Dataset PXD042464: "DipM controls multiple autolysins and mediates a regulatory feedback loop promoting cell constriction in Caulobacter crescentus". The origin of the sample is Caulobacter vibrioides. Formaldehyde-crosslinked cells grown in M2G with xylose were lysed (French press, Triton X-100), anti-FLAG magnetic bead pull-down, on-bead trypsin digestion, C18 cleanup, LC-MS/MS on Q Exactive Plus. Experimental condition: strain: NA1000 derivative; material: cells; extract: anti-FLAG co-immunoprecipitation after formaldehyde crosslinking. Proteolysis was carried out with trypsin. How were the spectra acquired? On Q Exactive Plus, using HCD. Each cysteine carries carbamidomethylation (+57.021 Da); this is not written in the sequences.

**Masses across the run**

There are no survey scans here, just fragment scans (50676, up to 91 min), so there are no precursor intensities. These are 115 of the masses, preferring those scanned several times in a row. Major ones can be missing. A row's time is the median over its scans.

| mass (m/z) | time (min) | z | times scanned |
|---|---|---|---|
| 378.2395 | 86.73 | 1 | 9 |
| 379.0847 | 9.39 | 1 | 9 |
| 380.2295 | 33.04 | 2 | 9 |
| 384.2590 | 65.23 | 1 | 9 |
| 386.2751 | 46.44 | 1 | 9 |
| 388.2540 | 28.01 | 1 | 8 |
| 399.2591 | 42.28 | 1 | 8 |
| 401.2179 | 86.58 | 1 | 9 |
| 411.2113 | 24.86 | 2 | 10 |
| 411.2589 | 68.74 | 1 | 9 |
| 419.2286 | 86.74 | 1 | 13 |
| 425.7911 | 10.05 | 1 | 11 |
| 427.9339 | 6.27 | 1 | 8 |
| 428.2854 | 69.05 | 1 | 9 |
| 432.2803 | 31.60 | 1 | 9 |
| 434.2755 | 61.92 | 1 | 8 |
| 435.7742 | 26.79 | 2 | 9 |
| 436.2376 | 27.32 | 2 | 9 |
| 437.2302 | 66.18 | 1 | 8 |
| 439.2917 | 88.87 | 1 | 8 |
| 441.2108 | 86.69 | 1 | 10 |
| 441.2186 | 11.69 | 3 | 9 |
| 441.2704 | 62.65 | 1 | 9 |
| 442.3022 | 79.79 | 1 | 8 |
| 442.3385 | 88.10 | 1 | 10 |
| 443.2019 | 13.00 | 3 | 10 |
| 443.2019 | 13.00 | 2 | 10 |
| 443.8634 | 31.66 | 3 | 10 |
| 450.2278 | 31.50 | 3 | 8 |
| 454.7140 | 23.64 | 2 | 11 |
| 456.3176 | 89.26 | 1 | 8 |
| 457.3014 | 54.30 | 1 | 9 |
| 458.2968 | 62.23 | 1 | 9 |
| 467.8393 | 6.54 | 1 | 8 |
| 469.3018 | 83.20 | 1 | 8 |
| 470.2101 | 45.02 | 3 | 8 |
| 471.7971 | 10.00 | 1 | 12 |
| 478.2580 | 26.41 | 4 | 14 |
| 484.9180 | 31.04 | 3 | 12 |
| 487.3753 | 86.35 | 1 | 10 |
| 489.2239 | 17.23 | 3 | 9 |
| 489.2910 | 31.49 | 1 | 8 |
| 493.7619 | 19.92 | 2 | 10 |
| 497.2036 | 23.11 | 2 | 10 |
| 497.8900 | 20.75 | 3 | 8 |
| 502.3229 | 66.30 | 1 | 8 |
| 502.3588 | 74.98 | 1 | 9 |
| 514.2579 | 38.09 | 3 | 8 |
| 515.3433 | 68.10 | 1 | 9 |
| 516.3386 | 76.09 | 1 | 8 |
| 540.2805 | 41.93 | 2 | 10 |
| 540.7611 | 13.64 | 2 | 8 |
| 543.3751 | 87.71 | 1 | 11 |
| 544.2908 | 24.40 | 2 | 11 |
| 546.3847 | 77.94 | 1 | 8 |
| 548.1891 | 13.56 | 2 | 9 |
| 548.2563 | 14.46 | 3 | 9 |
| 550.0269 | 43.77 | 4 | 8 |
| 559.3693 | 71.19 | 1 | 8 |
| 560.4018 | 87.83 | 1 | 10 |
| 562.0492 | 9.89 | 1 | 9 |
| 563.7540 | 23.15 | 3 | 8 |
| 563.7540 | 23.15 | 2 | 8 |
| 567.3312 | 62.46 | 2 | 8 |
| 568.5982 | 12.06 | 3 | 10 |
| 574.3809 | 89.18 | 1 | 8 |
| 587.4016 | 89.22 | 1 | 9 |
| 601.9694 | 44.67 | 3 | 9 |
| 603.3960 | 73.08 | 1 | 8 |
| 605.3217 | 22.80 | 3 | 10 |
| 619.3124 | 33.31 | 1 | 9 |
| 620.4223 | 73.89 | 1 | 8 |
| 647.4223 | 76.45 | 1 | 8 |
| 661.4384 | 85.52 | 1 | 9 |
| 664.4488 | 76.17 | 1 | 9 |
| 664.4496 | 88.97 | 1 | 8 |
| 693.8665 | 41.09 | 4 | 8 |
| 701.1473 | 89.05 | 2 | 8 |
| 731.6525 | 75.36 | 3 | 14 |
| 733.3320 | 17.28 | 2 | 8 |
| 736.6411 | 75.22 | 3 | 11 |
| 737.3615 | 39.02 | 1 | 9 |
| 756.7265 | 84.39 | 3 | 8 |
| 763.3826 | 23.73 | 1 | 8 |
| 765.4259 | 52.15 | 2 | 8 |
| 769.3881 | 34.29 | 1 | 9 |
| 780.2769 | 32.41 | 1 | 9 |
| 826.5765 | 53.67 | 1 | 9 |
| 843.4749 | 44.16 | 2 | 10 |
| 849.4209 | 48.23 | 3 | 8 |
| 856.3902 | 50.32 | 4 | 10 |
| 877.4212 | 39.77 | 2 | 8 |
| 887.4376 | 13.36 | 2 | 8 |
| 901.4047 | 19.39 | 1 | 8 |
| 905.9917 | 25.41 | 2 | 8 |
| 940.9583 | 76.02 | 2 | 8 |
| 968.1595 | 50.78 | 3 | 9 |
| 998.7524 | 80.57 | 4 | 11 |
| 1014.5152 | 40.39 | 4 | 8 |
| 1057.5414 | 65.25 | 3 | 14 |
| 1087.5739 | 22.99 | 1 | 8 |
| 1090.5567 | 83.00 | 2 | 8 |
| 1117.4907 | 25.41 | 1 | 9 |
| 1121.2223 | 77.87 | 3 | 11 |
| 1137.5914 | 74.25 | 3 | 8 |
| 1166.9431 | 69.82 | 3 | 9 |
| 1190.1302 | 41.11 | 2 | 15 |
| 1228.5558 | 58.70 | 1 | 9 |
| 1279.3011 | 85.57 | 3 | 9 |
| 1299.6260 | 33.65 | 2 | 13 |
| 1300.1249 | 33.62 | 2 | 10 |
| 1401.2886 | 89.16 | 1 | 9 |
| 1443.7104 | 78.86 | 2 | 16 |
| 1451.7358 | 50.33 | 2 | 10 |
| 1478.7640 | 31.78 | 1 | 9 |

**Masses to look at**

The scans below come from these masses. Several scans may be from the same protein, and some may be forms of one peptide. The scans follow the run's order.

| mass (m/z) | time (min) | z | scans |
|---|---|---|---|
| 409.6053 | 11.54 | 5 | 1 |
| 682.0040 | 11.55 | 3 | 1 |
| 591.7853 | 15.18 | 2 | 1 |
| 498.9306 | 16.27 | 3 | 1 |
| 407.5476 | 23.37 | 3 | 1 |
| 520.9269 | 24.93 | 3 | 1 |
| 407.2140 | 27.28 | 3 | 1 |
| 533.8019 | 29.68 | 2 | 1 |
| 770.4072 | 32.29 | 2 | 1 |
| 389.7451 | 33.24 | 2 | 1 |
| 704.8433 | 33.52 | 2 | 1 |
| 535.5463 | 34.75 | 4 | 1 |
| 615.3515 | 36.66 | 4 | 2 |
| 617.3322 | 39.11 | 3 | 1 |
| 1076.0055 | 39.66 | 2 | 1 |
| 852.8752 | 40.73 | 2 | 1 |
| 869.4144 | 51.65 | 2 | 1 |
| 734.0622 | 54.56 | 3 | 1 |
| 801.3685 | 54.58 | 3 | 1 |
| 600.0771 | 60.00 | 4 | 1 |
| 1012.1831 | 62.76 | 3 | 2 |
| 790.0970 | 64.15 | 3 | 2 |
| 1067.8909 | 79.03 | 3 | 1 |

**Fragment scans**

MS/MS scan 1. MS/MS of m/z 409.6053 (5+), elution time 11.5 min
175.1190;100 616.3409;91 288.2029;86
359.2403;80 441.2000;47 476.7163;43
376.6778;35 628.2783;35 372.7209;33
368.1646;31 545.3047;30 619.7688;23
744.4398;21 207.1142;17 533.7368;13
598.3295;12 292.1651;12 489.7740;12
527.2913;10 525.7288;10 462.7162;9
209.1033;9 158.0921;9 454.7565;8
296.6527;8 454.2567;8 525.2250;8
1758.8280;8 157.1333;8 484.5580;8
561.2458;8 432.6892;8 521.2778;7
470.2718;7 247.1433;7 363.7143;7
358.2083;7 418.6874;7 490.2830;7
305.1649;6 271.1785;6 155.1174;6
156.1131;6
Proposed peptide: KYHAHDEANAYKAGEAIR, 0.99
Protein: Small ribosomal subunit protein uS17 (rpsQ, B8H4E3)
Fragment annotation:
mz,ion
158.0921,y1-NH3+
175.1190,y1+
209.1033,internal HA
271.1785,y2-NH3+
288.2029,y2+
292.1651,b2+
359.2403,y3+
363.7143,y7-H2O++
368.1646,b6-NH3++
372.7209,y7++
376.6778,b6++
432.6892,b7-NH3++
441.2000,b7++
454.2567,y8++
454.7565,y8++ isotope
470.2718,y4-H2O+
476.7163,b8++
489.7740,y9++
525.2250,b9-NH3++
525.7288,b9-NH3++ isotope
527.2913,y5-H2O+
533.7368,b9++
545.3047,y5+
598.3295,y6-H2O+
616.3409,y6+
744.4398,y7+

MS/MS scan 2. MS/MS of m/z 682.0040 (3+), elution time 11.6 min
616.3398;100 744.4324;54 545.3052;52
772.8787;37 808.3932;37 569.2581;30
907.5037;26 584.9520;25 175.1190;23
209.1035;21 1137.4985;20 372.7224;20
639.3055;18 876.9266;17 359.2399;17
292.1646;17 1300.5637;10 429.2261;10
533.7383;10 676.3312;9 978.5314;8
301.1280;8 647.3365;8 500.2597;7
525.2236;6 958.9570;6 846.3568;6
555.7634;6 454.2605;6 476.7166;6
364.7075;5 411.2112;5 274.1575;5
Same neutral mass as scan 1, in a different charge state and at about the same time. Shared peaks include scan 1's b9++, y1+, y3+, y5+, y6+, y7+, y7++ and y8++.
Proposed peptide: KYHAHDEANAYKAGEAIR, 0.99
Protein: Small ribosomal subunit protein uS17 (rpsQ, B8H4E3)
Fragment annotation:
mz,ion
175.1190,y1+
209.1035,internal HA
274.1575,b2-H2O+
292.1646,b2+
301.1280,internal YH
359.2399,y3+
372.7224,y7++
411.2112,b3-H2O+
429.2261,b3+
454.2605,y8++
476.7166,b8++
500.2597,b4+
525.2236,b9-NH3++
533.7383,b9++
545.3052,y5+
569.2581,b10++
584.9520,y16+++
616.3398,y6+
639.3055,y17+++
676.3312,parent-NH3+++
744.4324,y7+
772.8787,y14++
808.3932,y15++
876.9266,y16++
907.5037,y8+
978.5314,y9+
1137.4985,b10+
1300.5637,b11+

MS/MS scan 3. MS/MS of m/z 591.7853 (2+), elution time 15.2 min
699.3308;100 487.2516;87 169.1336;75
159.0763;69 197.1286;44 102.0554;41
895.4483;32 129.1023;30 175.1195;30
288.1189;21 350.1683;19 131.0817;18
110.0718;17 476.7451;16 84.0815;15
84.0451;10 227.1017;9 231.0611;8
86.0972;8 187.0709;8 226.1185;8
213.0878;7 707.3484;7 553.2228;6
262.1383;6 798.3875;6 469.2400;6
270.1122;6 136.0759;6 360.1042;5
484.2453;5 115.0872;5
Proposed peptide: TGEPVPDPQDK, 0.99
Protein: Peptidyl-prolyl cis-trans isomerase (CCNA_01653, A0A0H3C9Y1)
Fragment annotation:
mz,ion
84.0451,imm E-H2O
84.0815,imm K-NH3
102.0554,imm E
129.1023,y1-H2O+
131.0817,a2+
159.0763,b2+
169.1336,internal PV-CO
187.0709,internal GE
197.1286,internal PV
213.0878,internal PD
226.1185,internal PQ
227.1017,internal EP
262.1383,y2+
270.1122,b3-H2O+
288.1189,b3+
350.1683,y6++
469.2400,y4-H2O+
484.2453,b5+
487.2516,y4+
553.2228,internal PDPQD
699.3308,y6+
798.3875,y7+
895.4483,y8+

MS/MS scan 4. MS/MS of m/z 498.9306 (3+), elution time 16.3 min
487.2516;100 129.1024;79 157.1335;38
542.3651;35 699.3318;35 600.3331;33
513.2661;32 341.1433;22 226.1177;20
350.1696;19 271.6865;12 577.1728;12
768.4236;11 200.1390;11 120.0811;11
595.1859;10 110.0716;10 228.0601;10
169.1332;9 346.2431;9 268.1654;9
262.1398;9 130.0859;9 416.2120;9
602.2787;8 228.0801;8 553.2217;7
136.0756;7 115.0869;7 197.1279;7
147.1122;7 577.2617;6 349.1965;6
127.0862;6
Against scan 3, this peptide measures about 312.21 Da heavier. Shared peaks include scan 3's y2+, y4+, y6+ and y6++. Moved by the same mass: scan 3's b3+ to 600.3331 (b6+ here).
Proposed peptide: AIKTGEPVPDPQDK, 0.99
Protein: Peptidyl-prolyl cis-trans isomerase (CCNA_01653, A0A0H3C9Y1)
Fragment annotation:
mz,ion
129.1024,y1-H2O+
130.0859,y1-NH3+
147.1122,y1+
157.1335,a2+
169.1332,internal PV-CO
197.1279,internal PV
226.1177,internal PQ
262.1398,y2+
341.1433,internal DPQ
349.1965,b7++
350.1696,y6++
416.2120,internal KTGE
487.2516,y4+
553.2217,internal PDPQD
600.3331,b6+
602.2787,y5+
699.3318,y6+

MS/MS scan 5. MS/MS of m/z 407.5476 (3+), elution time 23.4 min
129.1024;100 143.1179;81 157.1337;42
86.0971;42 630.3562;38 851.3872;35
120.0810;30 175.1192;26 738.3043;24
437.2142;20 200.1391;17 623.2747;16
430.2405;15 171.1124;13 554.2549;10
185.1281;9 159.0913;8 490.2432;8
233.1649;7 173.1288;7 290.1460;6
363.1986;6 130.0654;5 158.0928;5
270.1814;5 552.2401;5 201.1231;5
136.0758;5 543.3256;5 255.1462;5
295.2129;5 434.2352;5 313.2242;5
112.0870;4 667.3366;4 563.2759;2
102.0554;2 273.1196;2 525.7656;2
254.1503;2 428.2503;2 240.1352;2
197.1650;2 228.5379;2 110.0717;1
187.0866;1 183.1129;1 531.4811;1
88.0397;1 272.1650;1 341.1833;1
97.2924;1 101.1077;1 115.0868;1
Proposed peptide: AVAKLDADFDR, 0.99
Protein: Aminoacyl-histidine dipeptidase (CCNA_03127, A0A0H3CE08)
Fragment annotation:
mz,ion
86.0971,imm L/I
88.0397,imm D
101.1077,imm K
112.0870,imm R-NH3
120.0810,imm F
143.1179,a2+
158.0928,y1-NH3+
171.1124,b2+
175.1192,y1+
200.1391,internal AK
233.1649,b5-H2O++
273.1196,y2-NH3+
290.1460,y2+
313.2242,internal AKL
428.2503,internal AKLD
437.2142,y3+
490.2432,y8++
525.7656,y9++
552.2401,y4+
623.2747,y5+
738.3043,y6+
851.3872,y7+

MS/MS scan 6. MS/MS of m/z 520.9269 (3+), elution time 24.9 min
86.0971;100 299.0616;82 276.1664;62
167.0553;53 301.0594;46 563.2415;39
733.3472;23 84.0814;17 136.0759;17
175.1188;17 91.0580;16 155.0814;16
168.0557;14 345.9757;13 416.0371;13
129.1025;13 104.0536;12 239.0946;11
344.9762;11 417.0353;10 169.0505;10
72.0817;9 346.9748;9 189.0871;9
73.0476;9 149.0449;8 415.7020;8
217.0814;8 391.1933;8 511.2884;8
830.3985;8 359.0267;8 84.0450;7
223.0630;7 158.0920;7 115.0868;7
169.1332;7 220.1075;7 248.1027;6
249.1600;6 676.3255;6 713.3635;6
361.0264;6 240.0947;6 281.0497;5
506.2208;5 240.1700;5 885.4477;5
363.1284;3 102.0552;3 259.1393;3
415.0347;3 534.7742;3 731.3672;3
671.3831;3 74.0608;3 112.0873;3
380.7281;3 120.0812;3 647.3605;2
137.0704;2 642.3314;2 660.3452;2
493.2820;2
Proposed peptide: EGTKLMAPGIGDDTR, 0.99
Protein: Aminoacyl-histidine dipeptidase (CCNA_03127, A0A0H3CE08)
Fragment annotation:
mz,ion
74.0608,imm T
84.0450,imm E-H2O
84.0814,imm K-NH3
86.0971,imm L/I
102.0552,a1+
104.0536,imm M
112.0873,imm R-NH3
158.0920,y1-NH3+
175.1188,y1+
259.1393,y2-NH3+
276.1664,y2+
391.1933,y3+
415.7020,y8++
506.2208,y4+
511.2884,b5-H2O+
563.2415,y5+
642.3314,b6-H2O+
676.3255,y6+
713.3635,b7-H2O+
733.3472,y7+
830.3985,y8+
885.4477,b9+

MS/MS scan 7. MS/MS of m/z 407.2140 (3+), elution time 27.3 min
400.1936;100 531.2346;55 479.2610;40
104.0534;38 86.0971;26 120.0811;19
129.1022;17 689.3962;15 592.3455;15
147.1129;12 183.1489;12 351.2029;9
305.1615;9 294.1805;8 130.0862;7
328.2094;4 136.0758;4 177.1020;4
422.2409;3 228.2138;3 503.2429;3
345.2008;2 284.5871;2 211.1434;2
Proposed peptide: RGADMPLGAGFK, 0.99
Protein: Peptidyl-prolyl cis-trans isomerase (CCNA_01653, A0A0H3C9Y1)
Fragment annotation:
mz,ion
86.0971,imm L/I
104.0534,imm M
120.0811,imm F
129.1022,y1-H2O+
130.0862,y1-NH3+
147.1129,y1+
183.1489,internal PL-CO
211.1434,internal PL
294.1805,y2+
345.2008,y7++
351.2029,y3+
400.1936,b4+
422.2409,y4+
479.2610,y5+
503.2429,a5+
531.2346,b5+
592.3455,y6+
689.3962,y7+

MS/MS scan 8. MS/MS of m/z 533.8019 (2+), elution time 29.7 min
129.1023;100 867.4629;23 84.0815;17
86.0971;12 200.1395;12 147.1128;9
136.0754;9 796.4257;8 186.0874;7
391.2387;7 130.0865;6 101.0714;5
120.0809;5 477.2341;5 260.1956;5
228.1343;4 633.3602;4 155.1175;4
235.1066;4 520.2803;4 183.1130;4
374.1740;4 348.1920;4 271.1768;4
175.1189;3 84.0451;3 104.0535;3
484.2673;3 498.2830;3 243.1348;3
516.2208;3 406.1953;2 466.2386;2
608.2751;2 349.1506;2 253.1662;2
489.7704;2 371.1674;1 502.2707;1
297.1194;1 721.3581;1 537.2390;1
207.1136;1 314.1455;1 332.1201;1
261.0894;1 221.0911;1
Proposed peptide: AKAYLEMLK, 0.99
Protein: Aminoacyl-histidine dipeptidase (CCNA_03127, A0A0H3CE08)
Fragment annotation:
mz,ion
84.0451,imm E-H2O
84.0815,imm K-NH3
86.0971,imm L/I
104.0535,imm M
129.1023,y1-H2O+
130.0865,y1-NH3+
136.0754,imm Y
147.1128,y1+
183.1130,b2-NH3+
200.1395,b2+
253.1662,b3-H2O+
260.1956,y2+
271.1768,b3+
348.1920,internal AYL
374.1740,internal LEM
391.2387,y3+
406.1953,internal YLE
477.2341,internal AYLE
489.7704,y8-NH3++
498.2830,y8++
502.2707,y4-H2O+
520.2803,y4+
537.2390,internal YLEM
633.3602,y5+
796.4257,y6+
867.4629,y7+

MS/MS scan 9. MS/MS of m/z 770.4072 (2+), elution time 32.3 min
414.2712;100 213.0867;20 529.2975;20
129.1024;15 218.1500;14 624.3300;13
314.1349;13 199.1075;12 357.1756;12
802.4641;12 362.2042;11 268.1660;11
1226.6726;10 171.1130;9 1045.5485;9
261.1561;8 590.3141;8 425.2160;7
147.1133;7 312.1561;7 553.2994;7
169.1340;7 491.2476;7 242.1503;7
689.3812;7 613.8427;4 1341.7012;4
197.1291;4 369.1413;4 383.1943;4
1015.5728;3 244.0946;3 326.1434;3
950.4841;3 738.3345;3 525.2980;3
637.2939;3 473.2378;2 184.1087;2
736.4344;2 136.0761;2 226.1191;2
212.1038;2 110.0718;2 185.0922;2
Proposed peptide: TPDPNNVLVVETNK, 0.99
Protein: Peptidyl-prolyl cis-trans isomerase (CCNA_01653, A0A0H3C9Y1)
Fragment annotation:
mz,ion
129.1024,y1-H2O+
147.1133,y1+
171.1130,a2+
199.1075,b2+
261.1561,y2+
314.1349,b3+
326.1434,internal PNN
362.2042,y3+
425.2160,internal PNNV
473.2378,y4-H2O+
491.2476,y4+
590.3141,y5+
613.8427,y11++
637.2939,internal PDPNNV
689.3812,y6+
738.3345,b7+
802.4641,y7+
950.4841,b9+
1015.5728,y9+
1226.6726,y11+
1341.7012,y12+

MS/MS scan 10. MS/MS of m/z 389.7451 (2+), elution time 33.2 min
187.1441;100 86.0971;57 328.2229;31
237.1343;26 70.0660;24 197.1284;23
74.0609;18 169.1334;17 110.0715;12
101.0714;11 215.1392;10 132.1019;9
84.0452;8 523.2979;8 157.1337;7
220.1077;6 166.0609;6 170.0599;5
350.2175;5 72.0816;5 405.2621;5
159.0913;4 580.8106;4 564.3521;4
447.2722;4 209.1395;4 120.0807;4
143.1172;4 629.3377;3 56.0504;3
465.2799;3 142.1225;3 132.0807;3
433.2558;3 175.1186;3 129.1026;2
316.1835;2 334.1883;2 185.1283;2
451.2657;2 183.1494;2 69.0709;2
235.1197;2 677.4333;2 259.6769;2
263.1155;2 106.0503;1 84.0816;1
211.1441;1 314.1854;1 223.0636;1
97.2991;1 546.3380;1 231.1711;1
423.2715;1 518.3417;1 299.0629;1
Proposed peptide: TIVHPVL, 0.99
Protein: Small ribosomal subunit protein uS17 (rpsQ, B8H4E3)
Fragment annotation:
mz,ion
70.0660,imm P
72.0816,imm V
74.0609,a1+
86.0971,imm L/I
110.0715,imm H
132.1019,y1+
187.1441,a2+
197.1284,b2-H2O+
209.1395,internal VH-CO
215.1392,b2+
231.1711,y2+
235.1197,internal HP
237.1343,internal VH
328.2229,y3+
334.1883,internal VHP
350.2175,internal IVH
423.2715,a4+
433.2558,b4-H2O+
447.2722,y4-H2O+
451.2657,b4+
465.2799,y4+
564.3521,y5+
677.4333,y6+

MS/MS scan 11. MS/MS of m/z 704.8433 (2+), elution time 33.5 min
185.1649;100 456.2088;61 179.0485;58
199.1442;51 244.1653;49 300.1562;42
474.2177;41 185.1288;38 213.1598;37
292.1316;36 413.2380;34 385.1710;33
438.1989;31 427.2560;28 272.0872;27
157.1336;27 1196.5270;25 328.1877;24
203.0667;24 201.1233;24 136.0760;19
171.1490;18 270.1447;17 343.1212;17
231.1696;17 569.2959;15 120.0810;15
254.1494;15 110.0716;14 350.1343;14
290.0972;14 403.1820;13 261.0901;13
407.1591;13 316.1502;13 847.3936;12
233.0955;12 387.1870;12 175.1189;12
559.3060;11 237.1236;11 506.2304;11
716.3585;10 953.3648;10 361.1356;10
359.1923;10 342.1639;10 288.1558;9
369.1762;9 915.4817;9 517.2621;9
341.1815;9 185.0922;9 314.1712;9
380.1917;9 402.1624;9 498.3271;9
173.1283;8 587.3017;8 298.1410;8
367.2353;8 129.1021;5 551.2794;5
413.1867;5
Proposed peptide: VISDFMAQTGDPK, 0.99
Protein: Peptidyl-prolyl cis-trans isomerase (CCNA_01653, A0A0H3C9Y1)
Fragment annotation:
mz,ion
120.0810,imm F
129.1021,y1-H2O+
185.1649,a2+
213.1598,b2+
244.1653,y2+
298.1410,internal ISD-H2O
316.1502,internal ISD
341.1815,y3-H2O+
342.1639,y3-NH3+
350.1343,internal SDF
359.1923,y3+
402.1624,internal QTGD
517.2621,y5+
716.3585,y7+
847.3936,y8+
1196.5270,y11+

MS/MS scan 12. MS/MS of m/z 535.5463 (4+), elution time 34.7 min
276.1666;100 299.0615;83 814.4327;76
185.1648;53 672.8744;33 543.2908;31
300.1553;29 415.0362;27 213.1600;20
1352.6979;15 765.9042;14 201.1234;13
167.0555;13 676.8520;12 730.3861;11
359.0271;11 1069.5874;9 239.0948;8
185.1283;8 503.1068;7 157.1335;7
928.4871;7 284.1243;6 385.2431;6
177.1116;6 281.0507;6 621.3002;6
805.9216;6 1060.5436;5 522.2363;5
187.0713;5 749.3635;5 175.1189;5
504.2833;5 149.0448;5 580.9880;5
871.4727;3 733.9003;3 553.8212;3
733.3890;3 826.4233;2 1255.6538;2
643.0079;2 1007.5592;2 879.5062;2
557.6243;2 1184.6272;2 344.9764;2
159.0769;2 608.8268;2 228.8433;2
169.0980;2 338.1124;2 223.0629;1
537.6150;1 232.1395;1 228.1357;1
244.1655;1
Proposed peptide: VLADIPADKRPTIQVMDTR, 0.99
Protein: Peptidyl-prolyl cis-trans isomerase (CCNA_01653, A0A0H3C9Y1)
Fragment annotation:
mz,ion
157.1335,internal LA-CO
159.0769,internal AD-CO
169.0980,internal PA
175.1189,y1+
185.1283,internal LA
185.1648,a2+
187.0713,internal AD
213.1600,b2+
228.1357,internal QV
276.1666,y2+
284.1243,internal PAD
300.1553,internal LAD
522.2363,y4+
543.2908,y14+++
580.9880,y15+++
608.8268,y10++
621.3002,y5+
643.0079,y17+++
672.8744,y11++
730.3861,y12++
749.3635,y6+
765.9042,y13++
805.9216,y14-NH3++
814.4327,y14++
928.4871,y16++
1060.5436,y9+

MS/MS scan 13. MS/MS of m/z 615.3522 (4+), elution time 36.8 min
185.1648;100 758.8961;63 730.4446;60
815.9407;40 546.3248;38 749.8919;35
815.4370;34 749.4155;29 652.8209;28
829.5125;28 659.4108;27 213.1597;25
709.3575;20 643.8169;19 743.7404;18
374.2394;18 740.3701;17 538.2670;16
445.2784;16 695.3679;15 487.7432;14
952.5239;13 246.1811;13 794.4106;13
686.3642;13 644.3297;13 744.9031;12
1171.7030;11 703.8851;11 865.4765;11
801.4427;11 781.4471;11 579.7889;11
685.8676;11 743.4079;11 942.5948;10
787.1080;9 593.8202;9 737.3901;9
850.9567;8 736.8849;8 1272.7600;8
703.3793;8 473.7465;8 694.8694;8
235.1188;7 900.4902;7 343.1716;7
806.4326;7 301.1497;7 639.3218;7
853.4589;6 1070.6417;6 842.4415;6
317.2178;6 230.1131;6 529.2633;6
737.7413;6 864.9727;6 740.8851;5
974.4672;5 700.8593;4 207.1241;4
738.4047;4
Proposed peptide: VIGERPAGATPHTTQIVALTAGAVK, 0.99
Protein: Aminoacyl-histidine dipeptidase (CCNA_03127, A0A0H3CE08)
Fragment annotation:
mz,ion
185.1648,a2+
207.1241,internal PH-CO
213.1597,b2+
230.1131,internal TQ
235.1188,internal PH
246.1811,y2+
301.1497,internal AGAT
317.2178,y3+
343.1716,internal GER
374.2394,y4+
445.2784,y5+
546.3248,y6+
593.8202,b12++
659.4108,y7+
685.8676,b14-H2O++
686.3642,b14-H2O++ isotope
694.8694,b14++
730.4446,y8+
738.4047,b23+++
749.4155,y23+++
749.8919,b15-H2O++
758.8961,b15++
787.1080,y24+++
806.4326,b16-H2O++
815.4370,b16++
815.9407,b16++ isotope
829.5125,y9+
864.9727,b17++
865.4765,b17++ isotope
900.4902,b18++
942.5948,y10+
952.5239,b10+
1171.7030,y12+
1272.7600,y13+

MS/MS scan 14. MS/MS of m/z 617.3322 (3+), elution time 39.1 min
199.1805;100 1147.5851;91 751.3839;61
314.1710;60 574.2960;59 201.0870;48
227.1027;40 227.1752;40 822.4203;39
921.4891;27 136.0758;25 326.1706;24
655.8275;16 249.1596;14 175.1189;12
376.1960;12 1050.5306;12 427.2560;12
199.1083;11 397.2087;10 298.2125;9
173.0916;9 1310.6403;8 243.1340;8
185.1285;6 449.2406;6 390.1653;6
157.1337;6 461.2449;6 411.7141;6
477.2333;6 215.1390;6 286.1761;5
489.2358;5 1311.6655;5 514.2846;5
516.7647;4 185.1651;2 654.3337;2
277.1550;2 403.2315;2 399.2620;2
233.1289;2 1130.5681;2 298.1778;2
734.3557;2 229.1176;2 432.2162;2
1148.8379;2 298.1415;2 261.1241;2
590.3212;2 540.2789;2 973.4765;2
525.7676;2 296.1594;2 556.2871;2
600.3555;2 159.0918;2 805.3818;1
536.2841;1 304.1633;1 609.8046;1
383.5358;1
Proposed peptide: IIAELYPEVAPNHVER, 0.99
Protein: Peptidyl-prolyl cis-trans isomerase (CCNA_01653, A0A0H3C9Y1)
Fragment annotation:
mz,ion
136.0758,imm Y
157.1337,internal IA-CO
173.0916,internal AE-CO
175.1189,y1+
185.1285,internal IA
199.1083,internal PE-CO
199.1805,a2+
201.0870,internal AE
215.1390,internal EL-CO
227.1027,internal PE
227.1752,b2+
229.1176,internal EV
233.1289,internal YP-CO
243.1340,internal EL
249.1596,internal LY-CO
261.1241,internal YP
277.1550,internal LY
296.1594,internal IAE-H2O
298.2125,b3+
304.1633,y2+
314.1710,internal IAE
326.1706,internal PEV
376.1960,y6++
390.1653,internal YPE
397.2087,internal PEVA
399.2620,a4+
403.2315,y3+
411.7141,y7++
427.2560,b4+
461.2449,y8++
477.2333,internal AELY
489.2358,internal YPEV
516.7647,y9-H2O++
525.7676,y9++
574.2960,y10++
654.3337,y5+
655.8275,y11++
734.3557,y6-NH3+
751.3839,y6+
822.4203,y7+
921.4891,y8+
1050.5306,y9+
1130.5681,y10-NH3+
1147.5851,y10+
1310.6403,y11+

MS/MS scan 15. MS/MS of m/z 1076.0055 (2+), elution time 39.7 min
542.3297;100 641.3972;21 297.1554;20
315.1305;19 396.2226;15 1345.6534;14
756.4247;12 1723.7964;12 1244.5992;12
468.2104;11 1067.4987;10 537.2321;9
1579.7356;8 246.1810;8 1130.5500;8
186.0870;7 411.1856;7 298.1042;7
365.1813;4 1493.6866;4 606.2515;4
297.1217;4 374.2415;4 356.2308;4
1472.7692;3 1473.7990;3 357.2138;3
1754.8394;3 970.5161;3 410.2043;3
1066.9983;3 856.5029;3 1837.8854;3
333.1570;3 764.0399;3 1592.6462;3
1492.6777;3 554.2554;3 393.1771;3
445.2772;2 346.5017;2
Proposed peptide: QGELGSSFTNCDVDVPAQVK, 0.99
Protein: Peptidyl-prolyl cis-trans isomerase (CCNA_01653, A0A0H3C9Y1)
Fragment annotation:
mz,ion
186.0870,b2+
246.1810,y2+
297.1217,b3-H2O+
297.1554,internal PAQ
298.1042,b3-NH3+
315.1305,b3+
356.2308,y3-H2O+
357.2138,y3-NH3+
374.2415,y3+
396.2226,internal VPAQ
410.2043,b4-H2O+
411.1856,b4-NH3+
445.2772,y4+
468.2104,b5-NH3+
542.3297,y5+
554.2554,b6-H2O+
641.3972,y6+
756.4247,y7+
970.5161,y9+
1066.9983,parent-H2O++
1067.4987,parent-NH3++
1130.5500,y10+
1244.5992,y11+
1345.6534,y12+
1579.7356,y14+
1592.6462,b15-NH3+
1723.7964,y16+

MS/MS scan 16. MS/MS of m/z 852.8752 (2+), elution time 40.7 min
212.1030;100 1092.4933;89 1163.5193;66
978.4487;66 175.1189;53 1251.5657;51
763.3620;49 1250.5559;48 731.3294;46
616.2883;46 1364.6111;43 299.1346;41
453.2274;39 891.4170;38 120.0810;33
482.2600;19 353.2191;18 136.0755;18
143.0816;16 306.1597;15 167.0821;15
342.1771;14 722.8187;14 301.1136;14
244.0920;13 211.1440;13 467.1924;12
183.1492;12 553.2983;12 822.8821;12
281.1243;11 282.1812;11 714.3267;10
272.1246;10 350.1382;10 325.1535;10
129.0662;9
Proposed peptide: AGDPNSANSQFYFMR, 0.99
Protein: Peptidyl-prolyl cis-trans isomerase (CCNA_01653, A0A0H3C9Y1)
Fragment annotation:
mz,ion
120.0810,imm F
129.0662,b2+
136.0755,imm Y
175.1189,y1+
212.1030,internal PN
244.0920,b3+
281.1243,internal PNS-H2O
299.1346,internal PNS
306.1597,y2+
453.2274,y3+
616.2883,y4+
722.8187,y12-NH3++
731.3294,y12++
763.3620,y5+
891.4170,y6+
978.4487,y7+
1092.4933,y8+
1163.5193,y9+
1250.5559,y10+
1251.5657,y10+ isotope
1364.6111,y11+

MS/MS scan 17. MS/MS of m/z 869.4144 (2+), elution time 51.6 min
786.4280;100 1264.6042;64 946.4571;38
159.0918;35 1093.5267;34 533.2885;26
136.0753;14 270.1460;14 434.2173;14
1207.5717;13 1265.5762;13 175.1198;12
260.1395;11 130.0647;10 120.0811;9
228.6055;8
Proposed peptide: VSTWGNFCPGVVGMAR, 0.99
Protein: Peptidyl-prolyl cis-trans isomerase (CCNA_01653, A0A0H3C9Y1)
Fragment annotation:
mz,ion
120.0811,imm F
159.0918,imm W
175.1198,y1+
270.1460,b3-H2O+
434.2173,y4+
533.2885,y5+
786.4280,y8+
946.4571,y9+
1093.5267,y10+
1207.5717,y11+
1264.6042,y12+

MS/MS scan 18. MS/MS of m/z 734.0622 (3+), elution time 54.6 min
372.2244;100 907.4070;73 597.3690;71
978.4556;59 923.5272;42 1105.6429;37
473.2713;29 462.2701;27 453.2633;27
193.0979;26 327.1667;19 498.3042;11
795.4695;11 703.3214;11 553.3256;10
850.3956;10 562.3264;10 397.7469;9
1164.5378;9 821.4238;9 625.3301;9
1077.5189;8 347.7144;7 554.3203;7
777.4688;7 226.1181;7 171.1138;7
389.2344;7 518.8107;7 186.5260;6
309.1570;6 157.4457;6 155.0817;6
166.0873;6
Proposed peptide: LRLDVPTQLSVAGFDDTPGAK, 0.99
Protein: LacI-family transcriptional regulator (CCNA_02132, A0A0H3C9V7)
Fragment annotation:
mz,ion
155.0817,internal PG
171.1138,internal VA
226.1181,internal PGA
309.1570,internal PTQ-H2O
327.1667,internal PTQ
347.7144,b6++
372.2244,y4+
389.2344,b7-H2O++
453.2633,b8-H2O++
462.2701,b8++
473.2713,y5+
498.3042,b4+
518.8107,b9++
553.3256,b10-H2O++
562.3264,b10++
597.3690,b5+
703.3214,y7+
777.4688,b7-H2O+
795.4695,b7+
850.3956,y8+
907.4070,y9+
923.5272,b8+
978.4556,y10+
1077.5189,y11+
1105.6429,b10-H2O+
1164.5378,y12+

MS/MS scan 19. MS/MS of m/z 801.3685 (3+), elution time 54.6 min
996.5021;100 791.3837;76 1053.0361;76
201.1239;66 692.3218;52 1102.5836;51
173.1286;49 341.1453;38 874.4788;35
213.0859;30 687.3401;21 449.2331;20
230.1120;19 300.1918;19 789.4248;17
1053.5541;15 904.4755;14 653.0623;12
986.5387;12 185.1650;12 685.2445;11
Proposed peptide: ITSFFSMDGGDPDQIVDQGTGSK, 0.60
Protein: Aminoacyl-histidine dipeptidase (CCNA_03127, A0A0H3CE08), if the peptide is right
Fragment annotation:
mz,ion
341.1453,internal PDQ
449.2331,b4+
692.3218,y7+
791.3837,y8+
904.4755,y9+

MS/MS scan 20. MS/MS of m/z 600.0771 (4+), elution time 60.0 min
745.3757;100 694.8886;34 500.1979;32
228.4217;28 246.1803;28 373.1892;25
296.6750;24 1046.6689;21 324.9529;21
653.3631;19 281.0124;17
Proposed peptide: GKGPFVVIAAHLDTVFPEGTDVK, 0.60
Protein: Aminoacyl-histidine dipeptidase (CCNA_03127, A0A0H3CE08), if the peptide is right
Fragment annotation:
mz,ion
246.1803,y2+
373.1892,y7++
500.1979,internal PEGTD
653.3631,b13++
694.8886,b14-H2O++
745.3757,y7+

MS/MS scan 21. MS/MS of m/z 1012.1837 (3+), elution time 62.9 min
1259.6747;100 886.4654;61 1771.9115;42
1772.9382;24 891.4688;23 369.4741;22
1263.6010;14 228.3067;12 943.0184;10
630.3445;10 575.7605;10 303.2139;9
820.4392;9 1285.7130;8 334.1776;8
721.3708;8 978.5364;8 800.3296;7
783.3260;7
Proposed peptide: VGSNESGWVYALPVTSQPSALAVMTADRK, 0.90
Protein: Peptidyl-prolyl cis-trans isomerase (CCNA_01653, A0A0H3C9Y1)
Fragment annotation:
mz,ion
303.2139,y2+
334.1776,internal VYA
630.3445,y12++
721.3708,y6+
800.3296,b8-NH3+
820.4392,y7+
886.4654,y17++
891.4688,y8+
943.0184,y18++
978.5364,y19++
1259.6747,y12+
1263.6010,b12+
1771.9115,y17+

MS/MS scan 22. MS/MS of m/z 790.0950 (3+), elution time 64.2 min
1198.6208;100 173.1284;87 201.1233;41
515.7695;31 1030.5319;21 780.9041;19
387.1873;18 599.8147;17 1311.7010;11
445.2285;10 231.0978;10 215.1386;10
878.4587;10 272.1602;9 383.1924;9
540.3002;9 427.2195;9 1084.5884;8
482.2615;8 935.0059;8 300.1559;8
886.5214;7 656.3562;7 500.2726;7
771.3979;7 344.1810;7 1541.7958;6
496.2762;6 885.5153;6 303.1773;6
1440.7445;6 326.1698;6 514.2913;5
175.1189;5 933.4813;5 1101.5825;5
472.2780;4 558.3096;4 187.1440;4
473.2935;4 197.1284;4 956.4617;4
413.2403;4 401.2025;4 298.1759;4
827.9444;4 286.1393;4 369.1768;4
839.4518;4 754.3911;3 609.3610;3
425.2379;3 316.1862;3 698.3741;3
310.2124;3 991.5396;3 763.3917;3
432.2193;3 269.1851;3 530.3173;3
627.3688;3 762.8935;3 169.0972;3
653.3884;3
Proposed peptide: TVADIITLTEIPAPPFKEEQR, 0.99
Protein: Aminoacyl-histidine dipeptidase (CCNA_03127, A0A0H3CE08)
Fragment annotation:
mz,ion
169.0972,internal PA
173.1284,a2+
175.1189,y1+
187.1440,internal IT-CO
197.1284,internal IT-H2O
201.1233,b2+
215.1386,internal IT
231.0978,internal TE
272.1602,b3+
286.1393,internal VAD
298.1759,internal TLT-H2O
300.1559,internal ADI
303.1773,y2+
316.1862,internal TLT
326.1698,internal LTE-H2O
344.1810,internal LTE
369.1768,b4-H2O+
387.1873,b4+
413.2403,internal ADII
432.2193,y3+
445.2285,internal TLTE
472.2780,a5+
482.2615,b5-H2O+
500.2726,b5+
515.7695,y8++
599.8147,y10++
656.3562,y11++
762.8935,y13-NH3++
763.3917,y13-NH3++ isotope
771.3979,y13++
827.9444,y14++
878.4587,y15++
933.4813,y7+
935.0059,y16++
1030.5319,y8+
1084.5884,y19++
1198.6208,y10+
1311.7010,y11+
1440.7445,y12+
1541.7958,y13+

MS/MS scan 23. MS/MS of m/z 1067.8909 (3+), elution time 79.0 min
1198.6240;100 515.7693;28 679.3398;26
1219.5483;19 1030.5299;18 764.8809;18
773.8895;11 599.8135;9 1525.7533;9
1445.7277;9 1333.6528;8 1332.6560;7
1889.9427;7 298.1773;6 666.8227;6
Proposed peptide: LDADFDRTVADIITLTEIPAPPFKEEQR selected as M+1, 0.90
Protein: Aminoacyl-histidine dipeptidase (CCNA_03127, A0A0H3CE08)
Fragment annotation:
mz,ion
515.7693,y8++
599.8135,y10++
666.8227,b12++
764.8809,b14-H2O++
773.8895,b14++
1030.5299,y8+
1198.6240,y10+
1219.5483,b11+
1332.6560,b12+
1333.6528,b12+ isotope
1445.7277,b13+
1889.9427,b17+

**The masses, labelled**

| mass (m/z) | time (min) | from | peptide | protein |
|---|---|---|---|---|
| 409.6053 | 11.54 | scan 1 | KYHAHDEANAYKAGEAIR | rpsQ |
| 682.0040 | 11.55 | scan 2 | KYHAHDEANAYKAGEAIR | rpsQ |
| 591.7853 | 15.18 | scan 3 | TGEPVPDPQDK | Peptidyl-prolyl cis-trans isomerase (A0A0H3C9Y1) |
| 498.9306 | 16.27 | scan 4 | AIKTGEPVPDPQDK | Peptidyl-prolyl cis-trans isomerase (A0A0H3C9Y1) |
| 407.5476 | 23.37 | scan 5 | AVAKLDADFDR | Aminoacyl-histidine dipeptidase (A0A0H3CE08) |
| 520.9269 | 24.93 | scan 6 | EGTKLMAPGIGDDTR | Aminoacyl-histidine dipeptidase (A0A0H3CE08) |
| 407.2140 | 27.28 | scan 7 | RGADMPLGAGFK | Peptidyl-prolyl cis-trans isomerase (A0A0H3C9Y1) |
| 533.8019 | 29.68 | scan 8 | AKAYLEMLK | Aminoacyl-histidine dipeptidase (A0A0H3CE08) |
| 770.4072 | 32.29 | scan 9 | TPDPNNVLVVETNK | Peptidyl-prolyl cis-trans isomerase (A0A0H3C9Y1) |
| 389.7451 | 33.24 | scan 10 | TIVHPVL | rpsQ |
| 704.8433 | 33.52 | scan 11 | VISDFMAQTGDPK | Peptidyl-prolyl cis-trans isomerase (A0A0H3C9Y1) |
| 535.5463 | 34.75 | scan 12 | VLADIPADKRPTIQVMDTR | Peptidyl-prolyl cis-trans isomerase (A0A0H3C9Y1) |
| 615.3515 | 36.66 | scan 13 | VIGERPAGATPHTTQIVALTAGAVK | Aminoacyl-histidine dipeptidase (A0A0H3CE08) |
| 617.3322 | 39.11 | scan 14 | IIAELYPEVAPNHVER | Peptidyl-prolyl cis-trans isomerase (A0A0H3C9Y1) |
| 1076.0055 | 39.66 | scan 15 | QGELGSSFTNCDVDVPAQVK | Peptidyl-prolyl cis-trans isomerase (A0A0H3C9Y1) |
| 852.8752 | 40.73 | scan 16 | AGDPNSANSQFYFMR | Peptidyl-prolyl cis-trans isomerase (A0A0H3C9Y1) |
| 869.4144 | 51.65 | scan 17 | VSTWGNFCPGVVGMAR | Peptidyl-prolyl cis-trans isomerase (A0A0H3C9Y1) |
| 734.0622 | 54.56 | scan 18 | LRLDVPTQLSVAGFDDTPGAK | LacI-family transcriptional regulator (A0A0H3C9V7) |
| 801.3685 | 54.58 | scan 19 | ITSFFSMDGGDPDQIVDQGTGSK (uncertain) | Aminoacyl-histidine dipeptidase (A0A0H3CE08), if the peptide is right |
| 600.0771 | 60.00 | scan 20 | GKGPFVVIAAHLDTVFPEGTDVK (uncertain) | Aminoacyl-histidine dipeptidase (A0A0H3CE08), if the peptide is right |
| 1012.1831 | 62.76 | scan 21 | VGSNESGWVYALPVTSQPSALAVMTADRK | Peptidyl-prolyl cis-trans isomerase (A0A0H3C9Y1) |
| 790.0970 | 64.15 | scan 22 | TVADIITLTEIPAPPFKEEQR | Aminoacyl-histidine dipeptidase (A0A0H3CE08) |
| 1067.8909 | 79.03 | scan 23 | LDADFDRTVADIITLTEIPAPPFKEEQR selected as M+1 | Aminoacyl-histidine dipeptidase (A0A0H3CE08) |

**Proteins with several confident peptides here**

- Scans 1, 2 and 10: 2 peptides of Small ribosomal subunit protein uS17 (rpsQ, B8H4E3). These scans cover residues 26-32 and 41-58 of its 79 residues.
- Scans 3, 4, 7, 9, 11, 12, 14, 15, 16, 17 and 21: 11 peptides of Peptidyl-prolyl cis-trans isomerase (CCNA_01653, A0A0H3C9Y1). These scans cover residues 32-45, 48-63, 81-93, 113-184, 209-222, 228-246 and 258-277 of its 277 residues.
- Scans 5, 6, 8, 13, 22 and 23: 6 peptides of Aminoacyl-histidine dipeptidase (CCNA_03127, A0A0H3CE08). These scans cover residues 45-85, 137-151 and 339-363 of its 432 residues. Scans 19 and 20 may belong here too.